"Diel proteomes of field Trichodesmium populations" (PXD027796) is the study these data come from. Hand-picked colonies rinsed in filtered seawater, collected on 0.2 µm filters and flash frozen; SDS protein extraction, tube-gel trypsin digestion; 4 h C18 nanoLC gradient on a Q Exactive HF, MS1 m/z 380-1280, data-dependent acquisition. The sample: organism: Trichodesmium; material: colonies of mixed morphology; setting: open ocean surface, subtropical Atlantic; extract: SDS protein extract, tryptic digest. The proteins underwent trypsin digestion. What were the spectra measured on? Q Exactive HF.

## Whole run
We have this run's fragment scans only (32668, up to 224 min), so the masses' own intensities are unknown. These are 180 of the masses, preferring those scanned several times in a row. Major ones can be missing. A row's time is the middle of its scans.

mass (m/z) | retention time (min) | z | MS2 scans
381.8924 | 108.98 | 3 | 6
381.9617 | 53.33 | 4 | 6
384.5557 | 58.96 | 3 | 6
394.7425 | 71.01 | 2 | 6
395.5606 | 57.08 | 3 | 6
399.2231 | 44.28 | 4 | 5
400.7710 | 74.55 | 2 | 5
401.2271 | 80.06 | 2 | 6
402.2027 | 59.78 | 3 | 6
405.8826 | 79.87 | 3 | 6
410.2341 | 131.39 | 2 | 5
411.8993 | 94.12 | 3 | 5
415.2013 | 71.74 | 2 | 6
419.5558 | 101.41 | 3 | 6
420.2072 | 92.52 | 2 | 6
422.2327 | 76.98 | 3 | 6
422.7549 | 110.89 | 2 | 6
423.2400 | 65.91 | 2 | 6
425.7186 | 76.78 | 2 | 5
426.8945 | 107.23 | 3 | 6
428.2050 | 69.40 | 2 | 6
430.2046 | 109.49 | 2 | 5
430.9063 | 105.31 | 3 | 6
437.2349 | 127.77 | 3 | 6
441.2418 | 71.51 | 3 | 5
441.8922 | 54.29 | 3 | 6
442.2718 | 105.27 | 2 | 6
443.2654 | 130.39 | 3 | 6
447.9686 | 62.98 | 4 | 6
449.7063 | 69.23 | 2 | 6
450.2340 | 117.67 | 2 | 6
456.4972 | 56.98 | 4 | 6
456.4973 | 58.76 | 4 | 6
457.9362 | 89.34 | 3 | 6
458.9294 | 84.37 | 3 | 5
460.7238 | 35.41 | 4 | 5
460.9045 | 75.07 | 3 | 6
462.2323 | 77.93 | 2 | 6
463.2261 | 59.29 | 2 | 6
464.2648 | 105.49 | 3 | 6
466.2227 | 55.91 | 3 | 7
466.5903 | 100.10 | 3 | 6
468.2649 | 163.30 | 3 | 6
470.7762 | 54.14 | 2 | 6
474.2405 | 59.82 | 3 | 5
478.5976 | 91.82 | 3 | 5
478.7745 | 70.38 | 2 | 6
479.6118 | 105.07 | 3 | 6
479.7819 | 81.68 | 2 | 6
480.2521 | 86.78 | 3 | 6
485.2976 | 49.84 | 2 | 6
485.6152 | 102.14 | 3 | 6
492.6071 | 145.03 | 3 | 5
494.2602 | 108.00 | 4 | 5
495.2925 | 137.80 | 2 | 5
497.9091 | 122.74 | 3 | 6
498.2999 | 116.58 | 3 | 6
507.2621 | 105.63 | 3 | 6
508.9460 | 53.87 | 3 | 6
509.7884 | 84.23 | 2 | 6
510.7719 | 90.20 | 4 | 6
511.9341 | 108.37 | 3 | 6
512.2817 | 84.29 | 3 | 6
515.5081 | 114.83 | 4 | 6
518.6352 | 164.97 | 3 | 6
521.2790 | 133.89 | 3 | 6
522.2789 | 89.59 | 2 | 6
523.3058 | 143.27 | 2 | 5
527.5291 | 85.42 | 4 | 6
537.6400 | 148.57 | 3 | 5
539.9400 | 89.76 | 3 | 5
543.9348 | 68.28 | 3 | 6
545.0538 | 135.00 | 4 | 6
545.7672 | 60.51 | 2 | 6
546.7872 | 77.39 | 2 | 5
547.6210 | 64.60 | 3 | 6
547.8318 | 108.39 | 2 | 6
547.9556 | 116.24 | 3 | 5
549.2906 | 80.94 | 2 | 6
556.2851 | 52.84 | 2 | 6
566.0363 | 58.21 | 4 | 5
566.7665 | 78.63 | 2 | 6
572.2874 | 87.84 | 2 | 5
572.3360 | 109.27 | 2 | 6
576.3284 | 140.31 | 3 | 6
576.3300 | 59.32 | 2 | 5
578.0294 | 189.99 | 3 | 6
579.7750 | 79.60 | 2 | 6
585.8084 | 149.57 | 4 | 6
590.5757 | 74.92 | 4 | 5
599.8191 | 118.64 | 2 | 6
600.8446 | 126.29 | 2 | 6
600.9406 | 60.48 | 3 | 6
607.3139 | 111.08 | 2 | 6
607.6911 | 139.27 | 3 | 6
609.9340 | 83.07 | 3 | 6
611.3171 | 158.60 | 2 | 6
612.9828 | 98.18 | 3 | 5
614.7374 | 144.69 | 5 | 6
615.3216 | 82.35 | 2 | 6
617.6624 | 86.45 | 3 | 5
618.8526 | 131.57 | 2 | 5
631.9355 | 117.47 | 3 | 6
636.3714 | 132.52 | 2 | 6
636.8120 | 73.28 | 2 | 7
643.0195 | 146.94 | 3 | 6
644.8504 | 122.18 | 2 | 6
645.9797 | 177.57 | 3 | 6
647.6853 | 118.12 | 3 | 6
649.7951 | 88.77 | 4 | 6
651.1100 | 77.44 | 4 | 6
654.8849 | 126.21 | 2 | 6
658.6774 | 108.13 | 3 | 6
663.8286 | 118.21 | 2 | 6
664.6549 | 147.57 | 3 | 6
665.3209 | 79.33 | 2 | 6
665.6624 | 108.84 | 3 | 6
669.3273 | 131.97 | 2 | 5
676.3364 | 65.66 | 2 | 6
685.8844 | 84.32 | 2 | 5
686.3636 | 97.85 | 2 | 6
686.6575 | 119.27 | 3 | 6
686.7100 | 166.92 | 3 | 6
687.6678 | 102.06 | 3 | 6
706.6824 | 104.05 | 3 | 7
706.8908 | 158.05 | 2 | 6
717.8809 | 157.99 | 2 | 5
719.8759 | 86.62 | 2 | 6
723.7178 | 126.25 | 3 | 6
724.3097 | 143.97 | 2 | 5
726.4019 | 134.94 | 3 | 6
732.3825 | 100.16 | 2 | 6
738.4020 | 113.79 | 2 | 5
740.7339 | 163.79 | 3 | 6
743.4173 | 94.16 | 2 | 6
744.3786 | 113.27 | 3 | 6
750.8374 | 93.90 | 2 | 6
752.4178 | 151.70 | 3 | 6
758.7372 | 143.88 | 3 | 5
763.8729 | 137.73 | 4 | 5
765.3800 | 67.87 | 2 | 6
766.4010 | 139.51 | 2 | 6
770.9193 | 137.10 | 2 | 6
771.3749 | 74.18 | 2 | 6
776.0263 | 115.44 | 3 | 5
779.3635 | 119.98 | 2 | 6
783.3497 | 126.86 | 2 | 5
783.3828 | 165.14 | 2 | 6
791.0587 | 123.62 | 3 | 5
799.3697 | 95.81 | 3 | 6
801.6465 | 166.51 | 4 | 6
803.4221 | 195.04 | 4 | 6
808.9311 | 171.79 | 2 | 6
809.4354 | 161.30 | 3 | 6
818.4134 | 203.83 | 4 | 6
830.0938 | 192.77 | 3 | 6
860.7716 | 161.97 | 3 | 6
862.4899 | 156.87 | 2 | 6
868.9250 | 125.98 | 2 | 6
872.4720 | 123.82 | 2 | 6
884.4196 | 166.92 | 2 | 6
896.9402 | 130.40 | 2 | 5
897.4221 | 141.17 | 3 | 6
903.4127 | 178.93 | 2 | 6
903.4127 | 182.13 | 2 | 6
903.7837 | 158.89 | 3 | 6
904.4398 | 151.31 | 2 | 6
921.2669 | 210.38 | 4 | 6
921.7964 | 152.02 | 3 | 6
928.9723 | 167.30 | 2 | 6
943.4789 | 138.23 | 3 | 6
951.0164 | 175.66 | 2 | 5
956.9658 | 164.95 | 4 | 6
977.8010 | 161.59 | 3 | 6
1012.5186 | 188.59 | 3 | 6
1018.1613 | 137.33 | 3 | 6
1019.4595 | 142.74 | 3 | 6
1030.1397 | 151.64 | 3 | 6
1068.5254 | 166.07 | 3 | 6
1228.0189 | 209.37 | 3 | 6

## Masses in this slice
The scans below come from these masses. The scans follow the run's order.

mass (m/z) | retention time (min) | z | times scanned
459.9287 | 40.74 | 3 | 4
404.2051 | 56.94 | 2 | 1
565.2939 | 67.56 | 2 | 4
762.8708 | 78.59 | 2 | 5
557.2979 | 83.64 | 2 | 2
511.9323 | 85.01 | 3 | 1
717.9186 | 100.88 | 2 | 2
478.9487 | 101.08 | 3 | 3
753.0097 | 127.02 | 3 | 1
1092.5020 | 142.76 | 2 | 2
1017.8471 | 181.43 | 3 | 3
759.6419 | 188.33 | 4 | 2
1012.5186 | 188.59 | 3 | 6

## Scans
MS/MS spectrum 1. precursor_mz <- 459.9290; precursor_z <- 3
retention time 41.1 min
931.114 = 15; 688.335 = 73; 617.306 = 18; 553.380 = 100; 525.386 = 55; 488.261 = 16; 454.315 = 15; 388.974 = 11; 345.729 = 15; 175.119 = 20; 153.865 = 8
Identified fragments:
  175.119 y1 +R
  488.261 y4 +NQA
  617.306 y5 +E
  688.335 y6 +A
  454.315 b4
  553.380 b5 +V
  345.729 b6^2 +H
  525.386 a5
Leading candidate: RLIAVHAENQAR
Reliability: 99%

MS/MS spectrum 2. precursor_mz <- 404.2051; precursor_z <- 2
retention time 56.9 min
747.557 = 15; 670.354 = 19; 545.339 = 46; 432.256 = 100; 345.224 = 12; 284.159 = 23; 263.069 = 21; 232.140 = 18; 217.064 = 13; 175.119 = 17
Identified fragments:
  175.119 y1 +R
  232.140 y2 +G
  345.224 y3 +I
  432.256 y4 +S
  545.339 y5 +I
  263.069 b2 +M(ox)D
Leading candidate: M(ox)DISIGR
Reliability: 99%

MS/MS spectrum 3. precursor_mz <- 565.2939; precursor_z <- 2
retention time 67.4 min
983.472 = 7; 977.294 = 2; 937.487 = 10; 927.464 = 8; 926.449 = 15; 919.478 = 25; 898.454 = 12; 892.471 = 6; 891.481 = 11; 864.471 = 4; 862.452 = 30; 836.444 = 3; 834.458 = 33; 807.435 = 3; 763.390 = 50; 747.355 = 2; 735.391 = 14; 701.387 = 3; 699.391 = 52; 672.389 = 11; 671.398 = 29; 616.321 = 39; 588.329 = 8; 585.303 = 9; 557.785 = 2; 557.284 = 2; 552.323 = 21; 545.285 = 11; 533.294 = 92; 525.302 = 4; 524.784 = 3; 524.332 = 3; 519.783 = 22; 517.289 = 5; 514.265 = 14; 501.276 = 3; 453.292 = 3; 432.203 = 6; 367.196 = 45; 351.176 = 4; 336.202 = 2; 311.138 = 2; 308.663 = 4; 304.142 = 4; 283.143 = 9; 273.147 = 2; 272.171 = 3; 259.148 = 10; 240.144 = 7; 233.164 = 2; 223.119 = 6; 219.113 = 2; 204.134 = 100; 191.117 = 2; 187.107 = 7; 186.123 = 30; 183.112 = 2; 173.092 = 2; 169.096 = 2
Identified fragments:
  204.134 y2 +GK
  367.196 y3 +Y
  514.265 y4 +F
  585.303 y5 +A
  304.142 b2 +M(ox)R
  432.203 b3 +Q
  545.285 b4 +I
  273.147 b4^2
  616.321 b5 +A
  308.663 b5^2
  763.390 b6 +F
  926.449 b7 +Y
  983.472 b8 +G
  186.123 y2-H2O
  187.107 y2-NH3
  240.144 b2-CH4SO
  552.323 b5-CH4SO
  699.391 b6-CH4SO
  862.452 b7-CH4SO
  919.478 b8-CH4SO
  517.289 a4
  588.329 a5
  735.391 a6
  898.454 a7
  533.294 parent-CH4SO^2
Leading candidate: M(ox)RQIAFYGK
Reliability: 99%

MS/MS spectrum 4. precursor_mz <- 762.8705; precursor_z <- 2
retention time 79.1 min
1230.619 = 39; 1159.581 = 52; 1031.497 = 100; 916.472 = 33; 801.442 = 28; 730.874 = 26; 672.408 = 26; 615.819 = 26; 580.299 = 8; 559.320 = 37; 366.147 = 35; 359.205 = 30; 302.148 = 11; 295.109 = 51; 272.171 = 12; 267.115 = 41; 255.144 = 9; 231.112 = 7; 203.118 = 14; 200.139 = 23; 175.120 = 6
Identified fragments:
  175.120 y1 +R
  272.171 y2 +P
  359.205 y3 +S
  559.320 y5 +TV
  672.408 y6 +I
  801.442 y7 +E
  916.472 y8 +N(deam)
  1031.497 y9 +D
  1159.581 y10 +K
  580.299 y10^2
  1230.619 y11 +A
  615.819 y11^2
  295.109 b2 +M(ox)F
  366.147 b3 +A
  255.144 y2-NH3
  231.112 b2-CH4SO
  302.148 b3-CH4SO
  267.115 a2
  730.874 parent-CH4SO^2
  200.139 int. AK
Leading candidate: M(ox)FAKDN(deam)EITVSPR
Reliability: 99%

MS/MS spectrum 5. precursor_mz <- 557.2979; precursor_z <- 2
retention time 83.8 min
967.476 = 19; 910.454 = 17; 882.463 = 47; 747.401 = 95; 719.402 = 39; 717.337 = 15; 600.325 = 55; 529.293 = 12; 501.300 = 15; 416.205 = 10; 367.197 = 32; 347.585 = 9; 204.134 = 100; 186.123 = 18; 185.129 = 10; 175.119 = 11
Compared with scan 3, the neutral mass is about 15.99 Da lighter. Shared peaks include that scan's y2 and y3. Moved by the same mass: that scan's b3 to 416.205, b4 to 529.293, b5 to 600.325, b6 to 747.401, b7 to 910.454.
Identified fragments:
  204.134 y2 +GK
  367.197 y3 +Y
  416.205 b3 +MRQ
  529.293 b4 +I
  600.325 b5 +A
  747.401 b6 +F
  910.454 b7 +Y
  967.476 b8 +G
  186.123 y2-H2O
  719.402 a6
  882.463 a7
  185.129 int. IA
Leading candidate: MRQIAFYGK
Reliability: 99%

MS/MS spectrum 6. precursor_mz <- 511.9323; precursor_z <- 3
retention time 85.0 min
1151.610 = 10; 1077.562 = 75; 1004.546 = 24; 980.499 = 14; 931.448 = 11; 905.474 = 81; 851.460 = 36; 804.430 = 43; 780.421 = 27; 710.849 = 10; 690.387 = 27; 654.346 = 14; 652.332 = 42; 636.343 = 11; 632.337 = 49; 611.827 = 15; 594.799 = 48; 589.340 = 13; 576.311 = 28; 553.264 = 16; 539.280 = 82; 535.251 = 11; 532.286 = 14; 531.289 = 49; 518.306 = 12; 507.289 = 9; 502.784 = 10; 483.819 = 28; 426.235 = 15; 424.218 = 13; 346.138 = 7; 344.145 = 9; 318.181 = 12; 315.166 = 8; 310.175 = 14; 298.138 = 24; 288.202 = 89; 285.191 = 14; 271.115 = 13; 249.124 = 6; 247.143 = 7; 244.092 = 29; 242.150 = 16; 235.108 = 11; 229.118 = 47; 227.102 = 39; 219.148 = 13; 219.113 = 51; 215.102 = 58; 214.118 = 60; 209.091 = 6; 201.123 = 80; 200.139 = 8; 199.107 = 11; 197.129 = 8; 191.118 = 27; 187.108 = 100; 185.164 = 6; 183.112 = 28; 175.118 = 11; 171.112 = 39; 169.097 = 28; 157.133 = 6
Identified fragments: no ion series assigned
Leading candidate: none found

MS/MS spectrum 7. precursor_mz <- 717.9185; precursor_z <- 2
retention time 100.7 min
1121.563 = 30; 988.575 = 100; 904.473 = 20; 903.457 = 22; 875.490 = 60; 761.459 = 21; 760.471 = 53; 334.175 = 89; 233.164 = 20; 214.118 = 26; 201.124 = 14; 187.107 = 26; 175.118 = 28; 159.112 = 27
Identified fragments:
  175.118 y1 +R
  760.471 y6
  875.490 y7 +D
  988.575 y8 +I
  187.107 b2 +SV
  334.175 b3 +F
  159.112 a2
Leading candidate: SVFIIDSEKKLR
Reliability: 99%

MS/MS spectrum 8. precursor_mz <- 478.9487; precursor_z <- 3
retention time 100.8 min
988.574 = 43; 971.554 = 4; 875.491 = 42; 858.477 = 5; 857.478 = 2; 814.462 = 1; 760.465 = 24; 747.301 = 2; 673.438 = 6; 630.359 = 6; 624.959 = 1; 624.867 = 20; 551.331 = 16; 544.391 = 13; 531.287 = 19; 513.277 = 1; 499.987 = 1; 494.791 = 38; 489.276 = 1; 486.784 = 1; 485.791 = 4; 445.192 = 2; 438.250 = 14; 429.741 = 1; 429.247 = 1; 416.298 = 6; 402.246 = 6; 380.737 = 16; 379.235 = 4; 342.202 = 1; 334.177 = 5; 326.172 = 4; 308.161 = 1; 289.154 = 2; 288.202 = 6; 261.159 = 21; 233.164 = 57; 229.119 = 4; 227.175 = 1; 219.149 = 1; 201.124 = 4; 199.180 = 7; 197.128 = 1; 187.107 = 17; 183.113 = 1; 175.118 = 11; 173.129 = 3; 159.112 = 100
The same neutral mass as scan 7, in a different charge state and at about the same time. Shared peaks include scan 7's b2, b3, y1, y6, y7 and y8.
Identified fragments:
  175.118 y1 +R
  288.202 y2 +L
  416.298 y3 +K
  544.391 y4 +K
  673.438 y5 +E
  760.465 y6 +S
  380.737 y6^2
  875.491 y7 +D
  438.250 y7^2
  988.574 y8 +I
  494.791 y8^2
  551.331 y9^2 +I
  624.867 y10^2 +F
  187.107 b2 +SV
  334.177 b3 +F
  857.478 y7-H2O
  971.554 y8-NH3
  485.791 y8-H2O^2
  429.247 b4-H2O
  159.112 a2
  199.180 int. II-CO
  201.124 int. ID-CO
  227.175 int. II
  229.119 int. ID
  233.164 int. FI-CO
  261.159 int. FI
  342.202 int. IID
  445.192 int. IDSE
Leading candidate: SVFIIDSEKKLR
Reliability: 99%

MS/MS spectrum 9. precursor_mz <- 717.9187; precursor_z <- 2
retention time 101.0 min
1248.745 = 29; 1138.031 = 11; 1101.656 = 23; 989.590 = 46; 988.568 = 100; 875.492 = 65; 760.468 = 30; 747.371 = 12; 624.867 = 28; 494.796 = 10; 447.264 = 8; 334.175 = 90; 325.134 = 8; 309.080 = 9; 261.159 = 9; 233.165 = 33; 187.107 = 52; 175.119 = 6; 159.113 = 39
The same precursor as scan 7 and at about the same time. The peaks in common include that scan's b2, b3, y1, y6, y7 and y8.
Identified fragments:
  175.119 y1 +R
  760.468 y6
  875.492 y7 +D
  988.568 y8 +I
  494.796 y8^2
  1101.656 y9 +I
  1248.745 y10 +F
  624.867 y10^2
  187.107 b2 +SV
  334.175 b3 +F
  447.264 b4 +I
  159.113 a2
  233.165 int. FI-CO
  261.159 int. FI
Leading candidate: SVFIIDSEKKLR
Reliability: 99%

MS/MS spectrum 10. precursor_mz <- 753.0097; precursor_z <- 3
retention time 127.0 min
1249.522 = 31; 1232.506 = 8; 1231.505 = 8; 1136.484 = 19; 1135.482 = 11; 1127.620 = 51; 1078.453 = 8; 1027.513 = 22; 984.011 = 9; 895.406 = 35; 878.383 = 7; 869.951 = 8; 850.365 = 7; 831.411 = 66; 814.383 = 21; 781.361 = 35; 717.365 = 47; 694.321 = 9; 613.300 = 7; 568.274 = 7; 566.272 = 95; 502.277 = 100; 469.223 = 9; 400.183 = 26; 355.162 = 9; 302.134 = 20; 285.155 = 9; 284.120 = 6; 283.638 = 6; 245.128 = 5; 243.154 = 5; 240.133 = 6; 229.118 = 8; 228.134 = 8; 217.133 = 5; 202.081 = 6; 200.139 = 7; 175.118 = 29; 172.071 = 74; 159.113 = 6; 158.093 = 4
Identified fragments:
  175.118 y1 +R
  469.223 y3 +FM(ox)
  566.272 y4 +P
  283.638 y4^2
  781.361 y6 +SQ
  895.406 y7 +N
  172.071 b2 +(cam)-GG
  285.155 b3 +L
  400.183 b4 +D
  1135.482 b10
  1249.522 b11 +N
  158.093 y1-NH3
  502.277 y4-CH4SO
  717.365 y6-CH4SO
  831.411 y7-CH4SO
  878.383 y7-NH3
  1231.505 b11-H2O
  1232.506 b11-NH3
  200.139 int. NI-CO
  202.081 int. NS
  217.133 int. PF-CO
  228.134 int. NI
  229.118 int. LD
  245.128 int. PF
Leading candidate: (cam)-GGLDFTKDDENINSQPFM(ox)R
Reliability: 70%

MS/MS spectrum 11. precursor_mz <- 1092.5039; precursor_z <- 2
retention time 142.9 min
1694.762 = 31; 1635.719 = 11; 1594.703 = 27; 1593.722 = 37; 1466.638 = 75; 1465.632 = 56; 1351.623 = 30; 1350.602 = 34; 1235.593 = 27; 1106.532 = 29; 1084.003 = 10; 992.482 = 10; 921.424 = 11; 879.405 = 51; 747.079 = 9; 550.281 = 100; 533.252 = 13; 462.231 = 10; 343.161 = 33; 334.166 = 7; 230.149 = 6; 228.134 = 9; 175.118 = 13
Identified fragments:
  175.118 y1 +R
  550.281 y4 +PFM
  879.405 y7 +NSQ
  992.482 y8 +I
  1106.532 y9 +N
  1235.593 y10 +E
  1350.602 y11 +D
  1465.632 y12 +D
  1593.722 y13 +K
  1694.762 y14 +T
  921.424 y15^2 +F
  228.134 b3 +GGL
  343.161 b4 +D
  533.252 y4-NH3
  1084.003 parent-NH3^2
  230.149 int. TK
  1466.638 y12 13C
Leading candidate: GGLDFTKDDENINSQPFMR
Reliability: 99%

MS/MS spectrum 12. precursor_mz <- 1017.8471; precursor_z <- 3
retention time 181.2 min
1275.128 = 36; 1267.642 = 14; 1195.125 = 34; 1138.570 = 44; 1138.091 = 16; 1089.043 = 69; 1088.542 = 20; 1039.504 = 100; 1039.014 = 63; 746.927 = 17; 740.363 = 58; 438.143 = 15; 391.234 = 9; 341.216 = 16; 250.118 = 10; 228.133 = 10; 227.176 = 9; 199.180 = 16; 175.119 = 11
Identified fragments:
  175.119 y1 +R
  740.363 y12^2
  1039.014 y19^2
  1088.542 y20^2 +V
  1138.091 y21^2 +V
  227.176 b2 +LI
  341.216 b3 +N
  199.180 a2
  438.143 int. NYC(cam)
Leading candidate: LINYC(cam)LVVGGTGPLDEW(ox)GIAGQREVYR
Reliability: 30%

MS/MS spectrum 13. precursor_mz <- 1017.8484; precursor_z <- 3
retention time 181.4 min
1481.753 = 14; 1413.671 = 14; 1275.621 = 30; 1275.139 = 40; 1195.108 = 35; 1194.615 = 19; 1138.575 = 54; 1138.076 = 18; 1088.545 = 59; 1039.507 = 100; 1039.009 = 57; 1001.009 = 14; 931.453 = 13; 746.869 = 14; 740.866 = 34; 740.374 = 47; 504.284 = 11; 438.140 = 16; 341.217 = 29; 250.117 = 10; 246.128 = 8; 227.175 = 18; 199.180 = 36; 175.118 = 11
Identified fragments:
  175.118 y1 +R
  740.374 y12^2
  931.453 y16^2
  1039.009 y19^2 +GGT
  1088.545 y20^2 +V
  1138.076 y21^2 +V
  1194.615 y22^2 +L
  227.175 b2 +LI
  341.217 b3 +N
  504.284 b4 +Y
  199.180 a2
  438.140 int. NYC(cam)
  1039.507 y19^2 13C
  1195.108 y22^2 13C
Leading candidate: LINYC(cam)LVVGGTGPLDEW(ox)GIAGQREVYR
Reliability: 30%

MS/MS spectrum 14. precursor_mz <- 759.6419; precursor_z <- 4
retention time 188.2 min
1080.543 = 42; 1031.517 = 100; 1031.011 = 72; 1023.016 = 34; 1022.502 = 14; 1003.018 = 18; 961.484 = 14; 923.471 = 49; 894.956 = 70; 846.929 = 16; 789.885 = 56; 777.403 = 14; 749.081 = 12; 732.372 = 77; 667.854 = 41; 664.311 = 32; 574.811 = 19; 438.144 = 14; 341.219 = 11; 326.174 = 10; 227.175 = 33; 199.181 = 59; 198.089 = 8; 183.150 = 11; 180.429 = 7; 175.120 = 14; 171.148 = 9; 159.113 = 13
Identified fragments:
  175.120 y1 +R
  574.811 y10^2
  667.854 y11^2 +W
  732.372 y12^2 +E
  789.885 y13^2 +D
  894.956 y15^2 +PL
  923.471 y16^2 +G
  1031.011 y19^2 +GGT
  1080.543 y20^2 +V
  227.175 b2 +LI
  341.219 b3 +N
  664.311 b5 +YC(cam)
  777.403 b6 +L
  961.484 y8-NH3
  1022.502 y19-NH3^2
  199.181 a2
  326.174 int. PLD
  438.144 int. NYC(cam)
  1031.517 y19^2 13C
Leading candidate: LINYC(cam)LVVGGTGPLDEWGIAGQREVYR
Reliability: 99%

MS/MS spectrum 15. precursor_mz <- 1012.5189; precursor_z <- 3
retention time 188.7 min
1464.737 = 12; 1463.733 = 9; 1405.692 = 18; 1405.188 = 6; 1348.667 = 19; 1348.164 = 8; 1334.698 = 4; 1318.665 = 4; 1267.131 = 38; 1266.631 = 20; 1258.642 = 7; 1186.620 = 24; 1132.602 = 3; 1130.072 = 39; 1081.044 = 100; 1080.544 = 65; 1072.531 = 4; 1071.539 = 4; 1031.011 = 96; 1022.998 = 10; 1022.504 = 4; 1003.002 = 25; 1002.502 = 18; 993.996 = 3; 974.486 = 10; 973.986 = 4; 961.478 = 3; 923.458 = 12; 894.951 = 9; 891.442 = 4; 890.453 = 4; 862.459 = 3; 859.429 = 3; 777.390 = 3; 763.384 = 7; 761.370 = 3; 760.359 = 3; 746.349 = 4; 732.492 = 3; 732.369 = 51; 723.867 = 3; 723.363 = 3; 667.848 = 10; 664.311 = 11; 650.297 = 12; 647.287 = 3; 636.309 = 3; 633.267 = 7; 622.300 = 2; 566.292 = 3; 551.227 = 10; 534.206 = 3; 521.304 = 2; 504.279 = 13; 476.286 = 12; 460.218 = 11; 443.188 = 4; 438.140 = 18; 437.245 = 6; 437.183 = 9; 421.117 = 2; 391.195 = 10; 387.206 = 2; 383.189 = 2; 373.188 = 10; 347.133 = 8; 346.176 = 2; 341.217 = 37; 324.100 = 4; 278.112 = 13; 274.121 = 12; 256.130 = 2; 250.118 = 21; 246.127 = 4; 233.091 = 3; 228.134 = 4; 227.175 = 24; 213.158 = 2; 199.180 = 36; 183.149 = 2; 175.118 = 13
Same neutral mass as scan 14, in a different charge state. Shared peaks include that scan's b6, y1, y11^2, y12^2, y15^2, y16^2, y19^2 and y20^2.
Identified fragments:
  175.118 y1 +R
  437.245 y3 +VY
  566.292 y4 +E
  1334.698 y11
  667.848 y11^2
  1463.733 y12 +E
  732.369 y12^2
  894.951 y15^2 +PLD
  923.458 y16^2 +G
  973.986 y17^2 +T
  1002.502 y18^2 +G
  1031.011 y19^2 +G
  1080.544 y20^2 +V
  1130.072 y21^2 +V
  1186.620 y22^2 +L
  1266.631 y23^2 +C(cam)
  1348.164 y24^2 +Y
  1405.188 y25^2 +N
  227.175 b2 +LI
  341.217 b3 +N
  504.279 b4 +Y
  664.311 b5 +C(cam)
  777.390 b6 +L
  890.453 y7-NH3
  961.478 y8-NH3
  723.363 y12-H2O^2
  993.996 y18-NH3^2
  1022.504 y19-NH3^2
  1071.539 y20-H2O^2
  647.287 b5-NH3
  760.359 b6-NH3
  859.429 b7-NH3
  199.180 a2
  476.286 a4
  213.158 int. LV
  228.134 int. IN
  246.127 int. C(cam)L-CO
  250.118 int. NY-CO
  256.130 int. TGP
  274.121 int. C(cam)L
  278.112 int. NY
  324.100 int. YC(cam)
  373.188 int. C(cam)LV
  383.189 int. GPLD
  391.195 int. INY
  437.183 int. YC(cam)L
  438.140 int. NYC(cam)
  551.227 int. INYC(cam)
  723.867 y12-H2O^2 13C
  1003.002 y18^2 13C
  1081.044 y20^2 13C
  1267.131 y23^2 13C
  1348.667 y24^2 13C
  1405.692 y25^2 13C
  1464.737 y12 13C
Leading candidate: LINYC(cam)LVVGGTGPLDEWGIAGQREVYR
Reliability: 99%

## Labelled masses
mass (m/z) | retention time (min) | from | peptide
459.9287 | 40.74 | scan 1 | RLIAVHAENQAR
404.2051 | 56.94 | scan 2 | M(ox)DISIGR
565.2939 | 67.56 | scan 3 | M(ox)RQIAFYGK
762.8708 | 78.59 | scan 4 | M(ox)FAKDN(deam)EITVSPR
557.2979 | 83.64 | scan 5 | MRQIAFYGK
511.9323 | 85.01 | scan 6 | unlabelled
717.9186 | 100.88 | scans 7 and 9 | SVFIIDSEKKLR
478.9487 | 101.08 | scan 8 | SVFIIDSEKKLR
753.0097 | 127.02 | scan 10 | (cam)-GGLDFTKDDENINSQPFM(ox)R (uncertain)
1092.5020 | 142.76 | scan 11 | GGLDFTKDDENINSQPFMR
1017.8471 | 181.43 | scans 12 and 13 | LINYC(cam)LVVGGTGPLDEW(ox)GIAGQREVYR (only a guess)
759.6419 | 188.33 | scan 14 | LINYC(cam)LVVGGTGPLDEWGIAGQREVYR
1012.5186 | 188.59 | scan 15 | LINYC(cam)LVVGGTGPLDEWGIAGQREVYR